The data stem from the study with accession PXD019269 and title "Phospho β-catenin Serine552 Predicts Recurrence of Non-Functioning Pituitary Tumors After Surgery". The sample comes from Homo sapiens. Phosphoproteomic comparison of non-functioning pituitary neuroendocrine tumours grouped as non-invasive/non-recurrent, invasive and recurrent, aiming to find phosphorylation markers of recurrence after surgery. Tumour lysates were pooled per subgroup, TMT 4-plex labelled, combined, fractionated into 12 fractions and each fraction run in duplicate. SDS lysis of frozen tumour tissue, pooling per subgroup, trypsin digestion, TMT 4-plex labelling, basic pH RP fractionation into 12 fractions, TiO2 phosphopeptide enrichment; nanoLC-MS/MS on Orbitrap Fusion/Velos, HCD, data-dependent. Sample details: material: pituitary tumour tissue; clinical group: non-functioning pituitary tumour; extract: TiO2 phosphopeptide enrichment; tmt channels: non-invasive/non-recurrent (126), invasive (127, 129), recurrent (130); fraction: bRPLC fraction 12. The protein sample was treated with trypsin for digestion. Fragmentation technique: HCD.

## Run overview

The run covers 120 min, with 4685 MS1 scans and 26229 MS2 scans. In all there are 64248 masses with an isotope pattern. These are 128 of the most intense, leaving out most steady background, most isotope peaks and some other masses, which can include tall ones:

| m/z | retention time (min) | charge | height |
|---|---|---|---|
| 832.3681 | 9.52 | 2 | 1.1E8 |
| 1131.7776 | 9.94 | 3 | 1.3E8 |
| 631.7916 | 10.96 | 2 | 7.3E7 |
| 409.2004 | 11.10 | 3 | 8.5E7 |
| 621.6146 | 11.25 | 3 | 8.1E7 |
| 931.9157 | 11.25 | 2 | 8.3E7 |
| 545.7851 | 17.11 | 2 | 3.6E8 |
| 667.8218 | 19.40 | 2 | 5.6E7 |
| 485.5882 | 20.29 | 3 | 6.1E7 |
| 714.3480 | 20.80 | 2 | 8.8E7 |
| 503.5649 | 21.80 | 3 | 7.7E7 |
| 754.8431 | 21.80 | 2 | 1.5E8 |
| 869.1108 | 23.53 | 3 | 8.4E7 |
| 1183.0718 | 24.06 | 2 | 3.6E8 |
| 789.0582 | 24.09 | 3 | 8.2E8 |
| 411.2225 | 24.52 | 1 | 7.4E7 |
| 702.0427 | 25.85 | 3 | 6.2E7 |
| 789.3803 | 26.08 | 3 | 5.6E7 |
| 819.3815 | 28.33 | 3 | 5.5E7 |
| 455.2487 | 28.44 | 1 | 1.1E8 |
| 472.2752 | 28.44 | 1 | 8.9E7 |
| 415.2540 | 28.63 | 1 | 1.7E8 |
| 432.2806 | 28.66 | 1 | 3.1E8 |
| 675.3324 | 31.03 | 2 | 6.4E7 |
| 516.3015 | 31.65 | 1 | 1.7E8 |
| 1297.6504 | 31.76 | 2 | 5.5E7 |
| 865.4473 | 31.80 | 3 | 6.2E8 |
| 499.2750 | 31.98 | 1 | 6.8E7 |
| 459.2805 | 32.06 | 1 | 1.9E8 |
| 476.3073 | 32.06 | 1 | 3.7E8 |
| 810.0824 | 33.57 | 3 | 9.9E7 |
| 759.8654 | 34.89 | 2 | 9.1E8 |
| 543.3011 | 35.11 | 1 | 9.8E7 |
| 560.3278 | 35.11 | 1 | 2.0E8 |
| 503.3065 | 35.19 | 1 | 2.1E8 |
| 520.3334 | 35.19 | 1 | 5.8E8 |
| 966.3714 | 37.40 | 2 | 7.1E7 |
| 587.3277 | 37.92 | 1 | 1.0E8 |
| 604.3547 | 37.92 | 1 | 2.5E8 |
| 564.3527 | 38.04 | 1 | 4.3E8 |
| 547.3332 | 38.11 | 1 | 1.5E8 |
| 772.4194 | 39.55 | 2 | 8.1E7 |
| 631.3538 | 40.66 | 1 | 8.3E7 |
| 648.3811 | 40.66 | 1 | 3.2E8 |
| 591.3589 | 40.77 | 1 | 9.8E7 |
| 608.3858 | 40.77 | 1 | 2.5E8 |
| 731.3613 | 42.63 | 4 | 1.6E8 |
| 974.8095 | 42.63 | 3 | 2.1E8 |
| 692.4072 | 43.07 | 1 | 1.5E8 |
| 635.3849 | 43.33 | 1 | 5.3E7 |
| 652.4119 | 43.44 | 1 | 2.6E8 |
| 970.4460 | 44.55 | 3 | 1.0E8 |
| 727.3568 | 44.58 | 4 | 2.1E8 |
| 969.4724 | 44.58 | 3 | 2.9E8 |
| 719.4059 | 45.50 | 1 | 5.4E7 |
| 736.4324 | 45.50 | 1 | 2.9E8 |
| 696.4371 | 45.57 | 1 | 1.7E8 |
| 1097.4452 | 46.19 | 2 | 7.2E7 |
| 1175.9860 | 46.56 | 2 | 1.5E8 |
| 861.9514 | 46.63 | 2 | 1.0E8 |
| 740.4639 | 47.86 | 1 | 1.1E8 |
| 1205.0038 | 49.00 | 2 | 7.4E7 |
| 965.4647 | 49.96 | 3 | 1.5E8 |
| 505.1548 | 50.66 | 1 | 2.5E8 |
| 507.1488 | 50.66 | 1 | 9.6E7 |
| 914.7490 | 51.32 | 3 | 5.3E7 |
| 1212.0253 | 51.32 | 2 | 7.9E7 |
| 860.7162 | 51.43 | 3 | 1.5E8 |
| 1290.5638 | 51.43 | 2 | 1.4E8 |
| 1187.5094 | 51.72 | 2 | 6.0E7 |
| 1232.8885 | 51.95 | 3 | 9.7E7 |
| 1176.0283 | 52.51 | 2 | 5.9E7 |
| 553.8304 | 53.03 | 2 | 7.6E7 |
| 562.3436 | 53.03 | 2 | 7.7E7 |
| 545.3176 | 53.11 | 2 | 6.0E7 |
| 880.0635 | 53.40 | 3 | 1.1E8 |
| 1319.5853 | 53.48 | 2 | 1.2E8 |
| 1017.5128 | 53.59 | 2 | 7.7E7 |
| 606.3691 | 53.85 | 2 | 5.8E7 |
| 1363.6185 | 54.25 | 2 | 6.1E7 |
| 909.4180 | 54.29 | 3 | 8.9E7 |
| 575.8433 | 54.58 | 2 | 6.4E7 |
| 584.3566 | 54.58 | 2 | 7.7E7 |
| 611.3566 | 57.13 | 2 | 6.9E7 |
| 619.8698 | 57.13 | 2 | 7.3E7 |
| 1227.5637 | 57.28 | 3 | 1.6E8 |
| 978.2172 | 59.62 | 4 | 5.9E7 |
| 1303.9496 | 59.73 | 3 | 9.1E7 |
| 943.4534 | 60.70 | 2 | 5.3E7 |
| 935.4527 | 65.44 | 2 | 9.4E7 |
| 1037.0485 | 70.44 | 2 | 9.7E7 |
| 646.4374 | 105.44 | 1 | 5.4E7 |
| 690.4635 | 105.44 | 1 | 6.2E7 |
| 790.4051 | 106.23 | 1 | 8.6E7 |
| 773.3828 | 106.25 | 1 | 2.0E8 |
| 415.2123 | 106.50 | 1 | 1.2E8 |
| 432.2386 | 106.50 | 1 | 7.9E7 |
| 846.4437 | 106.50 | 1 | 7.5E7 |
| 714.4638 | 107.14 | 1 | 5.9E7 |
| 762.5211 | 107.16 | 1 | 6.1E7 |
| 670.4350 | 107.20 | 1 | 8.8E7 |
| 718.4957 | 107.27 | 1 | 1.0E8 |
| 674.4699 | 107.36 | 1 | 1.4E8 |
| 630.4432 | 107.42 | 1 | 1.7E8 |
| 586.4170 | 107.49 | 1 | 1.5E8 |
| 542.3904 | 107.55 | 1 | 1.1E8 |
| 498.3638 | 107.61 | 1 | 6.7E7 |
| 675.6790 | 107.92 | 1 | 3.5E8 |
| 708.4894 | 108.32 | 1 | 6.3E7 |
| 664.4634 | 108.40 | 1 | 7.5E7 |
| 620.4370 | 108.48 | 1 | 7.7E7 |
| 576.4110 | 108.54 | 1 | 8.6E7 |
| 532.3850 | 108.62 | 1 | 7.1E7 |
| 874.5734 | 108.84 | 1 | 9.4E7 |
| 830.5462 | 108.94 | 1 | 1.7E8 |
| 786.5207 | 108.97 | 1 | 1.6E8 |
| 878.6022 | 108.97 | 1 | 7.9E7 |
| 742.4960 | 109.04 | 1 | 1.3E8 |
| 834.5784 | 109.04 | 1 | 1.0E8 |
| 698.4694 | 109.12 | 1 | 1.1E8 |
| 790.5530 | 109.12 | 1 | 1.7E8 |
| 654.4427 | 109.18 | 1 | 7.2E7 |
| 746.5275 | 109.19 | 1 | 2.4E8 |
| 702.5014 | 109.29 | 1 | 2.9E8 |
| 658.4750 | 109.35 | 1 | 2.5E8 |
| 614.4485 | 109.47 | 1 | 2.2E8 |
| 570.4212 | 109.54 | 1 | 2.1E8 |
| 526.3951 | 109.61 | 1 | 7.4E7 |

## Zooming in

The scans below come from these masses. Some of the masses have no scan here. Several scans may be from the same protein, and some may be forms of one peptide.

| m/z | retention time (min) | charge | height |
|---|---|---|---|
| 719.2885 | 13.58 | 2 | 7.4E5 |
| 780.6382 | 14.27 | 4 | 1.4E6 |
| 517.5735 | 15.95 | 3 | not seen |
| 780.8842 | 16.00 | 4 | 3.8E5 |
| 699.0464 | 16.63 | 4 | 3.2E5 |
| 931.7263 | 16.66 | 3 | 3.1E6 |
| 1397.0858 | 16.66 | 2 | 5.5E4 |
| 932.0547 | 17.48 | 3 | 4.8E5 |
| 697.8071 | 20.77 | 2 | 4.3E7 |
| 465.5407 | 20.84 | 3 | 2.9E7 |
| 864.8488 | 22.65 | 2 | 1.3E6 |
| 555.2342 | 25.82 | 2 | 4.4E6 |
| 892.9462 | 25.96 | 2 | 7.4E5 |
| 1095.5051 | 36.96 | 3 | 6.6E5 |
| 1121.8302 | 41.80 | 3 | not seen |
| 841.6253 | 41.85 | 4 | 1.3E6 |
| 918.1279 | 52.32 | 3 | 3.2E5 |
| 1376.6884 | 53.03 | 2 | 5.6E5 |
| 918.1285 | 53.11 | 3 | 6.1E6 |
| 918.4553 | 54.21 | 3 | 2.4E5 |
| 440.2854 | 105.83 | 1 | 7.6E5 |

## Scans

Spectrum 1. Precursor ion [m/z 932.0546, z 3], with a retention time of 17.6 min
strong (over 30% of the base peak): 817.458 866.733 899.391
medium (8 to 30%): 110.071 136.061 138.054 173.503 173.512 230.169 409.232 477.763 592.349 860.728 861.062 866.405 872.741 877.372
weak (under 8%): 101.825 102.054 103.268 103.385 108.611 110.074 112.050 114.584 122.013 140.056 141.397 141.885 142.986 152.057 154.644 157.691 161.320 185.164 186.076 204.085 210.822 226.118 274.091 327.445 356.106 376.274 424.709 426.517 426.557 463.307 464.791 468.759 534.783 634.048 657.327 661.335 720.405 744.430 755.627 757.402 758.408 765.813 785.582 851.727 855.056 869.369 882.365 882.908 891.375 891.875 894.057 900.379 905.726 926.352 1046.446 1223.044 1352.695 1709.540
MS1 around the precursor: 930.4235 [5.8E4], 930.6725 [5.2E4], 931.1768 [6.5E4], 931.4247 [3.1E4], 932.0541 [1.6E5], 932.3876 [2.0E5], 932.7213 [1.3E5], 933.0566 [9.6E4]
Identified fragments: y1 +K[+229.1629] 376.27, y2 +S 463.31, y3 +E 592.35, y4 +Q 720.41, y5 +P 817.46, y5 2+ 409.23, y6 2+ +H 477.76, b4 661.34, y6-H2O 2+ 468.76, y13-NH3 2+ 882.37, p-H3PO4 3+ 899.39, imm E 102.05, imm H 110.07, intact tag 230.17
Peptide call: [+229.1629]-SSQES[+79.9663]GEET[+79.9663]GSQEN[+0.9840]HPQESK[+229.1629], possible, 40%; or [+229.1629]-SSQES[+79.9663]GEET[+79.9663]GSQ[+0.9840]ENHPQESK[+229.1629], unlikely, 25%; or [+229.1629]-SSQ[+0.9840]ES[+79.9663]GEET[+79.9663]GSQENHPQESK[+229.1629], unlikely, 10%
Source protein: Secretogranin-1 (CHGB, P05060), if the peptide is right

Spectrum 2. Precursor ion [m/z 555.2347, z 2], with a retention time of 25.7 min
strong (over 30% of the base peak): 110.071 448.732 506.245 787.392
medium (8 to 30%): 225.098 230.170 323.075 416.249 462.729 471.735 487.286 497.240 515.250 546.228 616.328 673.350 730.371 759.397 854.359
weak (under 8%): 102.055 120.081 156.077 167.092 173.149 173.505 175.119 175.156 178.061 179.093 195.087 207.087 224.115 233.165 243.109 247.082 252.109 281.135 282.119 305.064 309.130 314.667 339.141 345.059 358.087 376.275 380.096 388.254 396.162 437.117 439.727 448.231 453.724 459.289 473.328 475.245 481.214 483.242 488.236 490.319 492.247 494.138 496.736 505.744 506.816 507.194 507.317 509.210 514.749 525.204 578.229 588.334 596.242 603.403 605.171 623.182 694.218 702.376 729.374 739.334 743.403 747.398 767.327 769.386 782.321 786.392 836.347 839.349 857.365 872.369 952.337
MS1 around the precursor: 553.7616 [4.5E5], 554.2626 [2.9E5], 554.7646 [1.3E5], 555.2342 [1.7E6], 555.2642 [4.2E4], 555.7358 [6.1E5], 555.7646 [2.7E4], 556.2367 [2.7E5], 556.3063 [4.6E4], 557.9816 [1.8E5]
Identified fragments: y2 +HS[+79.9663] 323.08, y3 +G 380.10, y4 +G 437.12, y5 +G 494.14, y6 +E 623.18, y7 +A 694.22, b1 +[+229.1629]-W 416.25, b2 +A 487.29, b3 +E 616.33, b4 +G 673.35, b5 +G 730.37, b6 +G 787.39, b7 2+ +H 462.73, y2-H3PO4 225.10, y2-H2O 305.06, y3-H3PO4 282.12, y4-H3PO4 339.14, y5-H3PO4 396.16, y6-H3PO4 525.20, y6-H2O 605.17, y7-H3PO4 596.24, b6-H2O 769.39, b7-H2O 2+ 453.72, a1 388.25, a2 459.29, a3 588.33, a5 702.38, a6 759.40, p-H3PO4 2+ 506.25, p-H2O 2+ 546.23, int GH-CO 167.09, int GH 195.09, int GGH 252.11, int GGGH 309.13, imm E 102.06, imm H 110.07, intact tag 230.17
Peptide call: [+229.1629]-WAEGGGHS[+79.9663], confident, 99%
Source protein: Secretogranin-1 (CHGB, P05060)

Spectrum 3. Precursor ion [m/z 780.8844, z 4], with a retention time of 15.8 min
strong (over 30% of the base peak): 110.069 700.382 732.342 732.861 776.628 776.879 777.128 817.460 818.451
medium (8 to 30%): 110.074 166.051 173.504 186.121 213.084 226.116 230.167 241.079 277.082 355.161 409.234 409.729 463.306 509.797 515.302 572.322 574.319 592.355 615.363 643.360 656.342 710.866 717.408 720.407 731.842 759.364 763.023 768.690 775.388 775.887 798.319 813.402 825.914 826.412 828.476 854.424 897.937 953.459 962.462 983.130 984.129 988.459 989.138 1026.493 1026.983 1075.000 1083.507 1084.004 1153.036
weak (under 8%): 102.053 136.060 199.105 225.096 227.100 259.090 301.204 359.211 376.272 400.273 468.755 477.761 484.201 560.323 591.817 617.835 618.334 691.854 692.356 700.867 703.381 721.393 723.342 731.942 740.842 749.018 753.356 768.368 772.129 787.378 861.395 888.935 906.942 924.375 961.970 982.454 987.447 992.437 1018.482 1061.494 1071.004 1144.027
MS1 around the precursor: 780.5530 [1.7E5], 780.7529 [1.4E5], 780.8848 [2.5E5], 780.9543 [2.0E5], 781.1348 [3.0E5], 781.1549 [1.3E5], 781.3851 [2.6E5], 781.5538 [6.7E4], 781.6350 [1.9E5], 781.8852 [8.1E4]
Identified fragments: y1 +K[+229.1629] 376.27, y2 +S 463.31, y3 +E 592.36, y4 +Q 720.41, y5 +P 817.46, y5 2+ 409.23, y6 2+ +H 477.76, y16 2+ 987.45, b1 +[+229.1629]-E 359.21, b5 2+ 509.80, b6 2+ +E 574.32, b7 2+ +S 617.84, b9 2+ +GE 710.87, b10 2+ +E 775.39, b11 2+ +T 825.91, b12 2+ +G 854.42, b13 2+ +S 897.94, b14 2+ +Q 961.97, b15 2+ +E 1026.49, b16 2+ +N[+0.9840] 1084.00, b17 3+ +H 768.69, y4-NH3 703.38, y6-H2O 2+ 468.76, b13-H2O 2+ 888.94, b14-NH3 2+ 953.46, b16-H2O 2+ 1075.00, b17-NH3 2+ 1144.03, p-NH3 4+ 776.63, int PQE 355.16, imm E 102.05, imm H 110.07, intact tag 230.17, b7 2+ M+1 618.33, b10 2+ M+1 775.89, p-NH3 4+ M+1 776.88, p-NH3 4+ M+2 777.13, b11 2+ M+1 826.41
Peptide call: [+229.1629]-EK[+229.1629]SSQESGEETGSQEN[+0.9840]HPQESK[+229.1629], likely, 65%; or [+229.1629]-EK[+229.1629]SSQESGEETGSQ[+0.9840]ENHPQESK[+229.1629], unlikely, 35%
Source protein: Secretogranin-1 (CHGB, P05060)

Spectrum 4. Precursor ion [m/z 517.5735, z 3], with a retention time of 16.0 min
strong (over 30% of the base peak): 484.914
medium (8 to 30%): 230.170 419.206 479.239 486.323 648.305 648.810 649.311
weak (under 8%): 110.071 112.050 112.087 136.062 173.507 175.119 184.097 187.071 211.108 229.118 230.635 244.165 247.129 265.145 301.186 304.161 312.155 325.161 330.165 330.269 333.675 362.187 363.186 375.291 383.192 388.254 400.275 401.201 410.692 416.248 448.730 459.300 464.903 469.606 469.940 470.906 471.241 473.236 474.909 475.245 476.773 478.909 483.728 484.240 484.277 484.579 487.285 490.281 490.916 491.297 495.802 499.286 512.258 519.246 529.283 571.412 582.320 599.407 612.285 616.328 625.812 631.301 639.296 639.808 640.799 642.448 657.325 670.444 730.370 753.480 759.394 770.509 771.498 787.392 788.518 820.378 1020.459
Relative to scan 2, the neutral mass is about 441.24 Da heavier. Recurring here: that scan's b1, b2, b3, b5 and b6.
Identified fragments: y1 +R 175.12, y2 +E 304.16, y3 2+ +R 230.64, b1 +[+229.1629]-W 416.25, b2 +A 487.29, b3 +E 616.33, b5 +GG 730.37, b6 +G 787.39, y4-H3PO4 529.28, y4-H3PO4 2+ 265.15, y5-H3PO4 2+ 333.68, y6-H3PO4 2+ 362.19, y8-H3PO4 2+ 419.21, y9-H3PO4 2+ 483.73, y10-H3PO4 2+ 519.25, b10-H3PO4 2+ 639.81, a1 388.25, a6 759.39, p-H3PO4 3+ 484.91, int EG 187.07, imm H 110.07, imm R-NH3 112.09, intact tag 230.17
Peptide call: [+229.1629]-WAEGGGHS[+79.9663]RER, confident, 99%
Source protein: Secretogranin-1 (CHGB, P05060)

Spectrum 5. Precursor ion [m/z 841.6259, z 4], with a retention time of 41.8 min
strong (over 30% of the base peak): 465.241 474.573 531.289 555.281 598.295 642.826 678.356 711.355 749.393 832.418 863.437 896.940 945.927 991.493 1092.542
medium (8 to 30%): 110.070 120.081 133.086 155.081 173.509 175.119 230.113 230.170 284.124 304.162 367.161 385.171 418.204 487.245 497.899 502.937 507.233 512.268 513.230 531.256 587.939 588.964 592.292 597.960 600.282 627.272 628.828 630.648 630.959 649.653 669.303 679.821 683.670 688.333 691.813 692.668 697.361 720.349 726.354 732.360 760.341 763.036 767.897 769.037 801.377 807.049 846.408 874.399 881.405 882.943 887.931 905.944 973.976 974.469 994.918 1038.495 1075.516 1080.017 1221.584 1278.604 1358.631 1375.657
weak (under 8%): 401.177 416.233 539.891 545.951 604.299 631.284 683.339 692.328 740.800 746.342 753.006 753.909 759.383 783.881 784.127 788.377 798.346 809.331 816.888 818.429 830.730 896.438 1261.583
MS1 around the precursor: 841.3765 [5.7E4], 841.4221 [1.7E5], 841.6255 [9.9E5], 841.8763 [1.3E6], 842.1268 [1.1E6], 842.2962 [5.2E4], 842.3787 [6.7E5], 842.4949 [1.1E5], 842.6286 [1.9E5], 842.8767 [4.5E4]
Identified fragments: y1 +R 175.12, y2 +E 304.16, y3 +N 418.20, y4 +L 531.29, y5 +F 678.36, y6 +A 749.39, y7 +N 863.44, y8 +Q 991.49, y9 +T 1092.54, y10 +E 1221.58, y11 +G 1278.60, y12 +P 1375.66, y12 2+ 688.33, b2 +[+229.1629]-GE 416.23, b3 +D 531.26, b8 2+ 740.80, b9 2+ +H 809.33, b9 3+ 539.89, b12 2+ +LEE 994.92, y3-NH3 401.18, y6-NH3 732.36, y7-NH3 846.41, y8-NH3 974.47, y8-H2O 2+ 487.25, y9-NH3 1075.52, y11-NH3 1261.58, y12-NH3 1358.63, y12-NH3 2+ 679.82, b4-H3PO4 600.28, b8-H3PO4 2+ 691.81, b9-H3PO4 2+ 760.34, b10-H3PO4 2+ 816.89, b11-H3PO4 2+ 881.41, b12-H3PO4 2+ 945.93, int PG 155.08, int TQ 230.11, int EPG 284.12, int PGET 385.17, int PGETQ 513.23, int PGETQN 627.27, imm H 110.07, imm F 120.08, intact tag 230.17
Peptide call: [+229.1629]-GEDS[+79.9663]S[+79.9663]EEK[+229.1629]HLEEPGETQNAFLNER, confident, 99%
Source protein: Secretogranin-1 (CHGB, P05060)

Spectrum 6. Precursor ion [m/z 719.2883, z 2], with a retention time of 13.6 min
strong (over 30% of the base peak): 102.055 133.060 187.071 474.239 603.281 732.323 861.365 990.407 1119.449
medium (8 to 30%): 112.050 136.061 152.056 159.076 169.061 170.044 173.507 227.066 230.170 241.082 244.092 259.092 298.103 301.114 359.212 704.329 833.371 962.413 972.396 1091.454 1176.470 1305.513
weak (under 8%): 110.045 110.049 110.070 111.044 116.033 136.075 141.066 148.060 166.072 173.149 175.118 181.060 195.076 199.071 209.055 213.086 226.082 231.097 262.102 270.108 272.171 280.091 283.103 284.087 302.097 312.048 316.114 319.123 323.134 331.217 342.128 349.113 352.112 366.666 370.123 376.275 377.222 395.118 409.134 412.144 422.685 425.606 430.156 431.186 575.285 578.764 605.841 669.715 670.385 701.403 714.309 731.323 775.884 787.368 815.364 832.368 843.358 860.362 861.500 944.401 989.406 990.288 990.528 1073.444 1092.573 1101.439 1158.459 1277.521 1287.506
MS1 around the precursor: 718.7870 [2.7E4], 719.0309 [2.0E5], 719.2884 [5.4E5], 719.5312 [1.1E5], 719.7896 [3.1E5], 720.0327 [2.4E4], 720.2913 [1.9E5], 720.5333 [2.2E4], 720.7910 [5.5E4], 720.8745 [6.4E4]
Identified fragments: y1 +N 133.06, y2 +E 262.10, y3 +G 319.12, b1 +[+229.1629]-E 359.21, b2 +D 474.24, b3 +E 603.28, b4 +E 732.32, b5 +E 861.37, b6 +E 990.41, b7 +E 1119.45, b8 +G 1176.47, b9 +E 1305.51, y1-NH3 116.03, y2-H2O 244.09, y3-H2O 301.11, y3-NH3 302.10, y4-H2O 430.16, b4-H2O 714.31, b5-H2O 843.36, b6-H2O 972.40, b7-H2O 1101.44, b8-H2O 1158.46, b9-H2O 1287.51, a1 331.22, a3 575.29, a4 704.33, a5 833.37, a6 962.41, a7 1091.45, a9 1277.52, int EG-CO 159.08, int EG-H2O 169.06, int EG 187.07, int EE-CO 231.10, int EE-H2O 241.08, int EE 259.09, int EEG-H2O 298.10, int EEG 316.11, imm E 102.06, intact tag 230.17
Peptide call: [+229.1629]-EDEEEEEGEN, confident, 99%
Source protein: Secretogranin-1 (CHGB, P05060)

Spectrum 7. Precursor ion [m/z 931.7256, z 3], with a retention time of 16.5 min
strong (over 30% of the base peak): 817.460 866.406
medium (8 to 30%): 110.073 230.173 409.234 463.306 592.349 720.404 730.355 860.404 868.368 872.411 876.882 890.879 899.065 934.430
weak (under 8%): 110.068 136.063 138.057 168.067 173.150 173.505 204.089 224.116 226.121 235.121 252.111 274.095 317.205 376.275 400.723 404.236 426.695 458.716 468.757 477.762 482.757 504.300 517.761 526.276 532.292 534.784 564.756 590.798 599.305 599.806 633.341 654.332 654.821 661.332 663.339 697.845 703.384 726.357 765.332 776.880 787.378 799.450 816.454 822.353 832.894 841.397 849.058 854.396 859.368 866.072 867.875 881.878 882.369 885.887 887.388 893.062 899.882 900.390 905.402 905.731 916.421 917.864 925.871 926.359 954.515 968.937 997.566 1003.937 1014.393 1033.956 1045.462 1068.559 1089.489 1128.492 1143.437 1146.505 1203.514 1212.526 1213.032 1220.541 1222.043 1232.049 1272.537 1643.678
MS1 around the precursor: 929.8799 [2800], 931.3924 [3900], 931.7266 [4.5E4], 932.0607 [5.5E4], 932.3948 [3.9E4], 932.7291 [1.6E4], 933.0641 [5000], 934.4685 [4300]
Identified fragments: y1 +K[+229.1629] 376.28, y2 +S 463.31, y3 +E 592.35, y4 +Q 720.40, y5 +P 817.46, y5 2+ 409.23, y6 +H 954.52, y6 2+ 477.76, y7 +N 1068.56, y7 2+ 534.78, y8 2+ +E 599.31, y9 2+ +Q 663.34, b1 +[+229.1629]-S 317.21, b2 +S 404.24, b3 +Q 532.29, b4 +E 661.33, b7 +S[+79.9663]GE 1014.39, b8 +E 1143.44, y4-NH3 703.38, y5-H2O 799.45, y5-NH3 2+ 400.72, y6-H2O 2+ 468.76, y7-NH3 2+ 526.28, y8-NH3 2+ 590.80, y9-H2O 2+ 654.33, y9-NH3 2+ 654.82, y10-H3PO4 2+ 697.85, y11-H3PO4 2+ 726.36, y12-H3PO4 2+ 776.88, y13-H3PO4 2+ 841.40, y13-NH3 2+ 881.88, y15-H3PO4 2+ 934.43, b5-H3PO4 730.36, b6-H3PO4 787.38, b7-H3PO4 916.42, b8-H3PO4 1045.46, b9-H3PO4 1146.51, a3 504.30, a4 633.34, p-H3PO4 3+ 899.07, imm H 110.07, y8 2+ M+1 599.81
Peptide call: [+229.1629]-SSQES[+79.9663]GEETGS[+79.9663]QENHPQESK[+229.1629], confident, 99%
Source protein: Secretogranin-1 (CHGB, P05060)

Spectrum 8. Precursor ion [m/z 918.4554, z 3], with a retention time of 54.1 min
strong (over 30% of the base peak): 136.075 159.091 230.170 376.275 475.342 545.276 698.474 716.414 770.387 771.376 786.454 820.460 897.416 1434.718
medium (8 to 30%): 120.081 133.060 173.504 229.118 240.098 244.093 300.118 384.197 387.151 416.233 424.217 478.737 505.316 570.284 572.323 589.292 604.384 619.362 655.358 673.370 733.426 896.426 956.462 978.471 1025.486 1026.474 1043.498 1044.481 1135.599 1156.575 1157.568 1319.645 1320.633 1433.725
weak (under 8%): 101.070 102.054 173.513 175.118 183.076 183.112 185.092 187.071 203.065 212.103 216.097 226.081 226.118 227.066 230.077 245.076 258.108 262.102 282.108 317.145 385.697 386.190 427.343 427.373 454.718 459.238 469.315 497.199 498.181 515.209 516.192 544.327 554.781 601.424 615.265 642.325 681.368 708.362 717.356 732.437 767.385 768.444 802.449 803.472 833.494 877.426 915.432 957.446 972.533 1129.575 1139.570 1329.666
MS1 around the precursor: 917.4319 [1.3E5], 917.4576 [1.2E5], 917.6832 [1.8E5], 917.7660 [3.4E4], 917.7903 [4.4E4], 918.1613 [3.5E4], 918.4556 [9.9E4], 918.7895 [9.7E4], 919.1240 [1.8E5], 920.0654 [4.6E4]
Identified fragments: y1 +K[+229.1629] 376.28, y2 +V 475.34, y3 +E 604.38, y4 +E 733.43, y5 +S 820.46, y8 +SQ[+0.9840]V 1135.60, y11 +PSD 1434.72, b2 +[+229.1629]-AD 416.23, b3 +E 545.28, b4 +P 642.33, b5 +Q 770.39, b6 +W 956.46, b7 +S 1043.50, b8 +L 1156.58, b9 +Y 1319.65, y5-H2O 802.45, y10-NH3 1320.63, b7-H2O 1025.49, b7-NH3 1026.47, int PS 185.09, int SD 203.07, int PQ 226.12, int DE-H2O 227.07, int Q[+0.9840]V 229.12, int DE 245.08, int PSD-H2O 282.11, int PSD 300.12, int PSDS 387.15, int PSDSQ[+0.9840] 516.19, int PSDSQ[+0.9840]V 615.27, imm Q 101.07, imm E 102.05, imm Y 136.08, imm W 159.09, intact tag 230.17, b8 M+1 1157.57
Peptide call: [+229.1629]-ADEPQWSLYPSDSQ[+0.9840]VSEEVK[+229.1629], probable, 95%
Source protein: Secretogranin-1 (CHGB, P05060)

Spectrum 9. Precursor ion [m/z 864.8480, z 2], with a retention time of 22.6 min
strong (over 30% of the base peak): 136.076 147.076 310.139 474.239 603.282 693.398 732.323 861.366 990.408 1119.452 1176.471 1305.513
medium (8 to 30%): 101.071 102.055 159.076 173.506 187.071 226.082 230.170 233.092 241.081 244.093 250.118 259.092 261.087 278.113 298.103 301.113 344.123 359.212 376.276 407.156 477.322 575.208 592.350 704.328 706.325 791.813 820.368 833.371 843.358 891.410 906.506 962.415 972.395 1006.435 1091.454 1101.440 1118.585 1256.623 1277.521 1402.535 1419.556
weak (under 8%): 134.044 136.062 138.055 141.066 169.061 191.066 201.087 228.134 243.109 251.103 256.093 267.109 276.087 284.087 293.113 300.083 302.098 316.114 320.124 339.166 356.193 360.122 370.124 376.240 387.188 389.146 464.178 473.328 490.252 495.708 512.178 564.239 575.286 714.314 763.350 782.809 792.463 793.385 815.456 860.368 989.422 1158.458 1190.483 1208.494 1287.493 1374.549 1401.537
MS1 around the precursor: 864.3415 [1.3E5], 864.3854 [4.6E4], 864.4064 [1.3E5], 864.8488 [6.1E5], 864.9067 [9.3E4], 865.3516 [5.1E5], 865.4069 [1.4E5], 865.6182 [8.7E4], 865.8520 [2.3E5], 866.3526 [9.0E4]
Compared with scan 6, this peptide measures about 291.12 Da heavier. Shared peaks include scan 6's b2, b3, b4, b5, b6, b7, b8 and b9.
Identified fragments: y1 +Q 147.08, y2 +Y 310.14, b1 +[+229.1629]-E 359.21, b2 +D 474.24, b3 +E 603.28, b4 +E 732.32, b5 +E 861.37, b6 +E 990.41, b7 +E 1119.45, b8 +G 1176.47, b9 +E 1305.51, b10 +N 1419.56, y2-NH3 293.11, y3-NH3 407.16, b4-H2O 714.31, b5-H2O 843.36, b6-H2O 972.40, b7-H2O 1101.44, b8-H2O 1158.46, b9-H2O 1287.49, b10-H2O 1401.54, b10-NH3 1402.54, a3 575.29, a4 704.33, a5 833.37, a6 962.42, a7 1091.45, a9 1277.52, int EG-CO 159.08, int EG-H2O 169.06, int EG 187.07, int EN-H2O 226.08, int EE-H2O 241.08, int EN 244.09, int NY-CO 250.12, int EE 259.09, int NY 278.11, int EEG-H2O 298.10, int GEN 301.11, int EEG 316.11, int GENY 464.18, imm Q 101.07, imm E 102.06, imm Y 136.08, intact tag 230.17
Peptide call: [+229.1629]-EDEEEEEGENYQ, confident, 99%
Source protein: Secretogranin-1 (CHGB, P05060)

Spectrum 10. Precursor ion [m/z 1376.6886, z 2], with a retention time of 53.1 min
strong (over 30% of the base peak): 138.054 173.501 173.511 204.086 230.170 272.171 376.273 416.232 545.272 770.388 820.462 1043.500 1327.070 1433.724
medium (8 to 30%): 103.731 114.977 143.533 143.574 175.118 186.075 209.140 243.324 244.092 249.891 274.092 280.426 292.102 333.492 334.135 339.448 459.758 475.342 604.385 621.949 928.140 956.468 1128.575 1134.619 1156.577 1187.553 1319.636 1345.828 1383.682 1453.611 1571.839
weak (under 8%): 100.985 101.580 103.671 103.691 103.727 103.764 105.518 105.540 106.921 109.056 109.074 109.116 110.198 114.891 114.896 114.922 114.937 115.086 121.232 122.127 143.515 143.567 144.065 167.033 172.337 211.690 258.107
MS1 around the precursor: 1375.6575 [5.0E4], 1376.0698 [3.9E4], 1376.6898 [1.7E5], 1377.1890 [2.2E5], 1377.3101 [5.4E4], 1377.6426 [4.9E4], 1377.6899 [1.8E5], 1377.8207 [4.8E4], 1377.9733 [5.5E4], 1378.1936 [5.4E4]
Against scan 8, this peptide measures about 0.98 Da lighter. The peaks in common include that scan's b6, b7, b8, b9, y1, y2, y3 and y5. Moved by the same mass: that scan's y8 to 1134.62, y11 to 1433.72.
Identified fragments: y1 +K[+229.1629] 376.27, y2 +V 475.34, y3 +E 604.39, y5 +SE 820.46, y8 +SQV 1134.62, y11 +PSD 1433.72, b2 +[+229.1629]-AD 416.23, b3 +E 545.27, b5 +PQ 770.39, b6 +W 956.47, b7 +S 1043.50, b8 +L 1156.58, b9 +Y 1319.64, intact tag 230.17
Peptide call: [+229.1629]-ADEPQWSLYPSDSQVSEEVK[+229.1629], confident, 99%
Source protein: Secretogranin-1 (CHGB, P05060)

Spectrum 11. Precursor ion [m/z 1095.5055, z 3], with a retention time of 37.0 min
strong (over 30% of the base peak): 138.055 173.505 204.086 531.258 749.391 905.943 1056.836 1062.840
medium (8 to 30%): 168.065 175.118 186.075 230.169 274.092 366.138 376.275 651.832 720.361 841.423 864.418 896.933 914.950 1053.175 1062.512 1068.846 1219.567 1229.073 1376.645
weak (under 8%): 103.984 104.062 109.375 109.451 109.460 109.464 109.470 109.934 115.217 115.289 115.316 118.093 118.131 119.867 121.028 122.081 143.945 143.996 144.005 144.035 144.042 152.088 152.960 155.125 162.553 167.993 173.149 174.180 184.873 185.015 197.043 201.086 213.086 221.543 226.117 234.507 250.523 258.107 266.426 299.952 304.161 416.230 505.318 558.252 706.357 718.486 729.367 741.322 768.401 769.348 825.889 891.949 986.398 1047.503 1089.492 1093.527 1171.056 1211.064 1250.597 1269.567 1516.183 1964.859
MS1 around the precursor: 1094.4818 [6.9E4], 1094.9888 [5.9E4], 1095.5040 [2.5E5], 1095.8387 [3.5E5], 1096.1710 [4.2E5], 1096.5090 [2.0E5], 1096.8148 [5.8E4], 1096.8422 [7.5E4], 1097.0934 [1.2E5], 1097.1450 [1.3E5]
Identified fragments: y1 +R 175.12, y2 +E 304.16, y6 749.39, b2 +[+229.1629]-GE 416.23, b3 +D 531.26, b9 2+ 769.35, b10 2+ +L 825.89, b8-H3PO4 2+ 651.83, b9-H3PO4 2+ 720.36, b11-H3PO4 2+ 841.42, b12-H3PO4 2+ 905.94, b15-H3PO4 2+ 1047.50, p-H3PO4 3+ 1062.51, p-NH3 3+ 1089.49, intact tag 230.17, p-H3PO4 3+ M+1 1062.84
Peptide call: [+229.1629]-GEDS[+79.9663]SEEK[+229.1629]HLEEPGETQNAFLNER at M+1, unlikely, 10%; or [+229.1629]-GEDSS[+79.9663]EEK[+229.1629]HLEEPGETQNAFLNER at M+1, unlikely, 10%; or [+229.1629]-GEDSSEEK[+229.1629]HLEEPGET[+79.9663]QN[+0.9840]AFLNER, unlikely, 5%
Source protein: Secretogranin-1 (CHGB, P05060), if the peptide is right

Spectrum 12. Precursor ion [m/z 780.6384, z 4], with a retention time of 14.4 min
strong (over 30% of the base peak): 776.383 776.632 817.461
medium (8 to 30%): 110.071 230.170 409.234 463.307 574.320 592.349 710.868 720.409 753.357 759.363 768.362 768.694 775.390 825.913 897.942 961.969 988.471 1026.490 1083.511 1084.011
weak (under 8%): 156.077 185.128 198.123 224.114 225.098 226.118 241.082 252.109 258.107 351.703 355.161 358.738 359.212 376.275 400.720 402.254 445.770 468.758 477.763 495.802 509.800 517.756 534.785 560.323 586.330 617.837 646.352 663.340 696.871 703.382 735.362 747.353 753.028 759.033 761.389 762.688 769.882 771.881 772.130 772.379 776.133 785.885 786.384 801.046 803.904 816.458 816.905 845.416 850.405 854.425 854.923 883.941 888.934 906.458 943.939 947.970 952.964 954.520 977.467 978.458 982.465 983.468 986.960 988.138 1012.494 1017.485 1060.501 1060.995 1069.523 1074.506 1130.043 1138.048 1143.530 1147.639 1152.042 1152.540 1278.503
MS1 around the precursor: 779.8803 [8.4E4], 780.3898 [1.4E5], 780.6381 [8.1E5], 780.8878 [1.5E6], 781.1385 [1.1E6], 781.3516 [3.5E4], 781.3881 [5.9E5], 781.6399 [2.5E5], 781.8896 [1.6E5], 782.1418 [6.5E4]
Against scan 7, the neutral mass is about 326.37 Da heavier. Recurring here: scan 7's y3, y4, y5, y5 2+, y6, y6 2+, y7 2+ and y9 2+.
Identified fragments: y1 +K[+229.1629] 376.28, y2 +S 463.31, y3 +E 592.35, y4 +Q 720.41, y5 +P 817.46, y5 2+ 409.23, y6 +H 954.52, y6 2+ 477.76, y7 2+ +N 534.79, y9 2+ +QE 663.34, y11 2+ +GS 735.36, y12 2+ +T 785.89, y13 2+ +E 850.41, y16 2+ +SGE 986.96, b1 +[+229.1629]-E 359.21, b2 2+ +K[+229.1629] 358.74, b3 2+ +S 402.25, b4 2+ +S 445.77, b5 2+ +Q 509.80, b6 +E 1147.64, b6 2+ 574.32, b7 2+ +S 617.84, b8 2+ +G 646.35, b9 2+ +E 710.87, b10 2+ +E 775.39, b11 2+ +T 825.91, b12 2+ +G 854.43, b13 2+ +S 897.94, b14 2+ +Q 961.97, b15 2+ +E 1026.49, b16 2+ +N 1083.51, b17 2+ +H 1152.04, b17 3+ 768.36, y4-NH3 703.38, y4-H2O 2+ 351.70, y5-NH3 2+ 400.72, y6-H2O 2+ 468.76, b11-H2O 2+ 816.91, b12-H2O 2+ 845.42, b13-H2O 2+ 888.93, b14-H2O 2+ 952.96, b15-H2O 2+ 1017.49, b16-H2O 2+ 1074.51, b17-NH3 2+ 1143.53, p-H2O 4+ 776.13, p-NH3 4+ 776.38, int PQ-CO 198.12, int NH-CO 224.11, int PQ 226.12, int NH 252.11, int QE 258.11, int PQE 355.16, imm H 110.07, intact tag 230.17, b17 3+ M+1 768.69, p-NH3 4+ M+1 776.63, y12 2+ M+1 786.38, b12 2+ M+1 854.92, b16 2+ M+1 1084.01, b17 2+ M+1 1152.54
Peptide call: [+229.1629]-EK[+229.1629]SSQESGEETGSQENHPQESK[+229.1629], confident, 99%
Source protein: Secretogranin-1 (CHGB, P05060)

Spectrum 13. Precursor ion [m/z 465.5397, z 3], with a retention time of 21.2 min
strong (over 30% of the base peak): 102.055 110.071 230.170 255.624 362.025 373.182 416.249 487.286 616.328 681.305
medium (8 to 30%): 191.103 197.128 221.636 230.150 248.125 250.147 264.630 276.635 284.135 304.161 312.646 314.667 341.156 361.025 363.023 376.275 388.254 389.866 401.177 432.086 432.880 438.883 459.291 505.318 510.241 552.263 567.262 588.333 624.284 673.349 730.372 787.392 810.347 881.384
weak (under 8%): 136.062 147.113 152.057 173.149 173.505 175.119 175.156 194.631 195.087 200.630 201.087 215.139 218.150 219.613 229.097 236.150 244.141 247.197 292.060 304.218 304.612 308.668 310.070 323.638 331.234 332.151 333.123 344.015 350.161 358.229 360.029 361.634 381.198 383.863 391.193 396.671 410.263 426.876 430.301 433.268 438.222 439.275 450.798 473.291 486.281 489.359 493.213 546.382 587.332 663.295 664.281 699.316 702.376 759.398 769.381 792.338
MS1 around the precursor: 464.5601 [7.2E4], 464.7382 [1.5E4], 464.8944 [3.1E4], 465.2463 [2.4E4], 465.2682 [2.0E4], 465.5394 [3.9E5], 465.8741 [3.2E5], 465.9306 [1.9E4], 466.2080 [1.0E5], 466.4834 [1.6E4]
Compared with scan 4, this peptide measures about 156.10 Da lighter. Recurring here: scan 4's b1, b2, b3, b5 and b6.
Identified fragments: y2 +RE 304.16, y4 2+ +HS[+79.9663] 304.61, y5 2+ +G 333.12, y6 2+ +G 361.63, b1 +[+229.1629]-W 416.25, b2 +A 487.29, b3 +E 616.33, b4 +G 673.35, b5 +G 730.37, b6 +G 787.39, b9 2+ +HS[+79.9663]R 624.28, y3-H3PO4 373.18, y4-H3PO4 510.24, y4-H3PO4 2+ 255.62, y5-H3PO4 567.26, y5-H3PO4 2+ 284.14, y6-H3PO4 2+ 312.65, y7-H3PO4 681.31, y7-H3PO4 2+ 341.16, y8-H3PO4 810.35, y9-H3PO4 881.38, b6-H2O 769.38, a1 388.25, a2 459.29, a3 588.33, a5 702.38, a6 759.40, p-H3PO4 3+ 432.88, int GH 195.09, int AE 201.09, imm E 102.06, imm H 110.07, intact tag 230.17
Peptide call: [+229.1629]-WAEGGGHS[+79.9663]RE, confident, 99%
Source protein: Secretogranin-1 (CHGB, P05060)

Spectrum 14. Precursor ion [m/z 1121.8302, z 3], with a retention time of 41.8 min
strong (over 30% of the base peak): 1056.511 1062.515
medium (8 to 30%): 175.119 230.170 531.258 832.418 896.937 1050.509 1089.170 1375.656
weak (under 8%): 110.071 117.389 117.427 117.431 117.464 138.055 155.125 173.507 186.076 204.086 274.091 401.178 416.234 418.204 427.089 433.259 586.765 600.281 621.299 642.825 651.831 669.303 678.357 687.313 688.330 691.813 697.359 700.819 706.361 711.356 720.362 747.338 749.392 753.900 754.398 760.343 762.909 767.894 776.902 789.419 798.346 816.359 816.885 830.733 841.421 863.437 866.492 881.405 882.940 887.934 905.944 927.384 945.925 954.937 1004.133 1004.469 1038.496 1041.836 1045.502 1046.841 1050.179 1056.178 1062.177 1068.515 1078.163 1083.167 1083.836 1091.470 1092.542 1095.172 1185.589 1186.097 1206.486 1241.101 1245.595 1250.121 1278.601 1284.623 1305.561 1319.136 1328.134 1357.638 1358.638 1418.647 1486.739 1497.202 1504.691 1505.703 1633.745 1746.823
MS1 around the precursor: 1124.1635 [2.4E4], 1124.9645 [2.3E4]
The same neutral mass as scan 5, in a different charge state and at about the same time. Recurring here: scan 5's y3, y5, y6, y7, y9, y11, y12 and y12 2+.
Identified fragments: y1 +R 175.12, y3 +NE 418.20, y5 +FL 678.36, y6 +A 749.39, y7 +N 863.44, y9 +TQ 1092.54, y11 +GE 1278.60, y12 +P 1375.66, y12 2+ 688.33, y13 +E 1504.69, y14 +E 1633.75, y15 +L 1746.82, y18 2+ +EK[+229.1629]H 1185.59, y19 2+ +E 1250.12, b2 +[+229.1629]-GE 416.23, b3 +D 531.26, y3-NH3 401.18, y12-H2O 1357.64, y12-NH3 1358.64, y19-H2O 2+ 1241.10, y20-H3PO4 2+ 1284.62, b4-H3PO4 600.28, b8-H3PO4 2+ 691.81, b9-H3PO4 2+ 760.34, b10-H3PO4 2+ 816.89, b11-H3PO4 2+ 881.41, b12-H3PO4 2+ 945.93, p-H3PO4 3+ 1089.17, imm H 110.07, intact tag 230.17, y18 2+ M+1 1186.10
Peptide call: [+229.1629]-GEDS[+79.9663]S[+79.9663]EEK[+229.1629]HLEEPGETQNAFLNER, confident, 99%
Source protein: Secretogranin-1 (CHGB, P05060)

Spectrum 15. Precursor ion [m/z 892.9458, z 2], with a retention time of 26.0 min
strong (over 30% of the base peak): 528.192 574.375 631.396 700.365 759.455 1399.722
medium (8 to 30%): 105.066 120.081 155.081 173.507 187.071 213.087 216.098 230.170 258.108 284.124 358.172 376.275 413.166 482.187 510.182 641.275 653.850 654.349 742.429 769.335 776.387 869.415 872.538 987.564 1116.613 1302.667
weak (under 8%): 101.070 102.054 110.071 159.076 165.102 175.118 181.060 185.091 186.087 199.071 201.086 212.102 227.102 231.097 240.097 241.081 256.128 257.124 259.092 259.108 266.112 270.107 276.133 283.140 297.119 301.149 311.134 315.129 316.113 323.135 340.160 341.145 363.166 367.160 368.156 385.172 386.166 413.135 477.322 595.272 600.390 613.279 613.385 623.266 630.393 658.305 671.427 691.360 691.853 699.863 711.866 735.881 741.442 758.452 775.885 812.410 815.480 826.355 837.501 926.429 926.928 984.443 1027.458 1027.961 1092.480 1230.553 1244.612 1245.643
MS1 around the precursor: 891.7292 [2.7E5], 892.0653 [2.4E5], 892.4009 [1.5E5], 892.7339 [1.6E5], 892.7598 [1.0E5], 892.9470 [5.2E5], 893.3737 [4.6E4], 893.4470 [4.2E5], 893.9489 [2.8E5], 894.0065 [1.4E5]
Identified fragments: y1 +K[+229.1629] 376.28, y2 +T 477.32, y3 +P 574.38, y4 +G 631.40, y5 +Q 759.46, y6 +I 872.54, y7 +D 987.56, y8 +E 1116.61, y9 +E 1245.64, y10 +G 1302.67, y11 +P 1399.72, y11 2+ 700.37, y12 2+ +A 735.88, b2 +GE 187.07, b3 +A 258.11, b4 +G 315.13, b5 +A 386.17, y4-H2O 613.39, y5-H2O 741.44, y5-NH3 742.43, y11-H2O 2+ 691.36, y11-NH3 2+ 691.85, b3-H2O 240.10, b4-H2O 297.12, b5-H2O 368.16, a2 159.08, a5 358.17, int PG 155.08, int QG 186.09, int EA 201.09, int EE-CO 231.10, int EE-H2O 241.08, int GPT 256.13, int EE 259.09, int PGE-H2O 266.11, int QGP 283.14, int PGE 284.12, int GEE 316.11, int PGEE 413.17, int PGEED 528.19, int PGEEDI 641.28, imm Q 101.07, imm E 102.05, intact tag 230.17
Peptide call: GEAGAPGEEDIQGPTK[+229.1629], confident, 99%
Source protein: Secretogranin-1 (CHGB, P05060)

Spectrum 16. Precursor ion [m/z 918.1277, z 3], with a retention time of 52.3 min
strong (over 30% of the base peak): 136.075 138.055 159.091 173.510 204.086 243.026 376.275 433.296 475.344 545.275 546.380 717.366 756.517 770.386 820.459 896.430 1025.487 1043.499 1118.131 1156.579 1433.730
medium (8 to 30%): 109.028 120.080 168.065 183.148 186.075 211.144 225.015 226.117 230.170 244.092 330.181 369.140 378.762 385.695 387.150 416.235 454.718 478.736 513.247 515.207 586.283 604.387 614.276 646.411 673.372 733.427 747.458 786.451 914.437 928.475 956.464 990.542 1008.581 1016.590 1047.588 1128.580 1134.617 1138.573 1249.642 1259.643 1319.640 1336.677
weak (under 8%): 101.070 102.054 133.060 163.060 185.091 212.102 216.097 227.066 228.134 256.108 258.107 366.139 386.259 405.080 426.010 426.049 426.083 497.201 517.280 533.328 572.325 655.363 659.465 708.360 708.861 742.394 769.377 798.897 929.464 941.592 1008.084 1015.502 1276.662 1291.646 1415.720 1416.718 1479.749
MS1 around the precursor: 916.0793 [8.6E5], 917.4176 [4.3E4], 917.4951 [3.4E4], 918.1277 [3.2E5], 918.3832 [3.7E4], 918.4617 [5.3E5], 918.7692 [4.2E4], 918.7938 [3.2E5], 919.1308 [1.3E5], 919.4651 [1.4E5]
The same neutral mass as scan 10, at another charge. Shared peaks include that scan's b8, b9, y1, y2, y3, y5, y8 and y11.
Identified fragments: y1 +K[+229.1629] 376.28, y2 +V 475.34, y3 +E 604.39, y4 +E 733.43, y5 +S 820.46, y7 +QV 1047.59, y8 +S 1134.62, y9 +D 1249.64, y10 +S 1336.68, y11 +P 1433.73, y11 2+ 717.37, y12 2+ +Y 798.90, b2 +[+229.1629]-AD 416.24, b3 +E 545.28, b5 +PQ 770.39, b6 +W 956.46, b7 +S 1043.50, b8 +L 1156.58, b9 +Y 1319.64, y11-H2O 1415.72, y11-H2O 2+ 708.36, y11-NH3 2+ 708.86, b7-H2O 1025.49, b8-H2O 1138.57, a3 517.28, a5 742.39, a6 928.48, a7 1015.50, a8 1128.58, a9 1291.65, int PS 185.09, int SQ 216.10, int PQ 226.12, int QV 228.13, int PSDS 387.15, int PSDSQ 515.21, int PSDSQV 614.28, imm Q 101.07, imm E 102.05, imm Y 136.08, imm W 159.09, intact tag 230.17, y11-H2O M+1 1416.72
Peptide call: [+229.1629]-ADEPQWSLYPSDSQVSEEVK[+229.1629], confident, 99%
Source protein: Secretogranin-1 (CHGB, P05060)

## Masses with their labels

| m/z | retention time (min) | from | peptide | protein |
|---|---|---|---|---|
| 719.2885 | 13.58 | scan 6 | [+229.1629]-EDEEEEEGEN | CHGB |
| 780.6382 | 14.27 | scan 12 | [+229.1629]-EK[+229.1629]SSQESGEETGSQENHPQESK[+229.1629] | CHGB |
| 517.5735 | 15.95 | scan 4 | [+229.1629]-WAEGGGHS[+79.9663]RER | CHGB |
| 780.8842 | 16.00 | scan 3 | [+229.1629]-EK[+229.1629]SSQESGEETGSQEN[+0.9840]HPQESK[+229.1629] (site uncertain) | CHGB |
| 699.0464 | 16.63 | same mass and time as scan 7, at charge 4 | [+229.1629]-SSQES[+79.9663]GEETGS[+79.9663]QENHPQESK[+229.1629] | CHGB |
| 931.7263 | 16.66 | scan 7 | [+229.1629]-SSQES[+79.9663]GEETGS[+79.9663]QENHPQESK[+229.1629] | CHGB |
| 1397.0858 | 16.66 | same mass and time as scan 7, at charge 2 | [+229.1629]-SSQES[+79.9663]GEETGS[+79.9663]QENHPQESK[+229.1629] | CHGB |
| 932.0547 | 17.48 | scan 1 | [+229.1629]-SSQES[+79.9663]GEET[+79.9663]GSQEN[+0.9840]HPQESK[+229.1629] (only a guess) | CHGB, if the peptide is right |
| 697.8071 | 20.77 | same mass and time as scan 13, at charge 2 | [+229.1629]-WAEGGGHS[+79.9663]RE | CHGB |
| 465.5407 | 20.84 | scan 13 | [+229.1629]-WAEGGGHS[+79.9663]RE | CHGB |
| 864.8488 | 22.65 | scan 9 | [+229.1629]-EDEEEEEGENYQ | CHGB |
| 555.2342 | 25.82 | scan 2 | [+229.1629]-WAEGGGHS[+79.9663] | CHGB |
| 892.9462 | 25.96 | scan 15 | GEAGAPGEEDIQGPTK[+229.1629] | CHGB |
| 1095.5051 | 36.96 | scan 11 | [+229.1629]-GEDS[+79.9663]SEEK[+229.1629]HLEEPGETQNAFLNER at M+1 (only a guess) | CHGB, if the peptide is right |
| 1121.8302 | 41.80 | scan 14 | [+229.1629]-GEDS[+79.9663]S[+79.9663]EEK[+229.1629]HLEEPGETQNAFLNER | CHGB |
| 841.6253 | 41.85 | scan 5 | [+229.1629]-GEDS[+79.9663]S[+79.9663]EEK[+229.1629]HLEEPGETQNAFLNER | CHGB |
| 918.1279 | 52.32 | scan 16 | [+229.1629]-ADEPQWSLYPSDSQVSEEVK[+229.1629] | CHGB |
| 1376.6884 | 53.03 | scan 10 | [+229.1629]-ADEPQWSLYPSDSQVSEEVK[+229.1629] | CHGB |
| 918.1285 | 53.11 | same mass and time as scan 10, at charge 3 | [+229.1629]-ADEPQWSLYPSDSQVSEEVK[+229.1629] | CHGB |
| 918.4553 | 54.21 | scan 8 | [+229.1629]-ADEPQWSLYPSDSQ[+0.9840]VSEEVK[+229.1629] | CHGB |
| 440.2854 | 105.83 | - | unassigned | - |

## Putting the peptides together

- Scans 2, 3, 4, 5, 6, 7, 8, 9, 10, 12, 13, 14, 15 and 16: 10 peptides of Secretogranin-1 (CHGB, P05060). These scans cover residues 102-117, 123-153, 163-174, 179-202 and 233-254 of its 677 residues. Scans 1 and 11 may belong here too.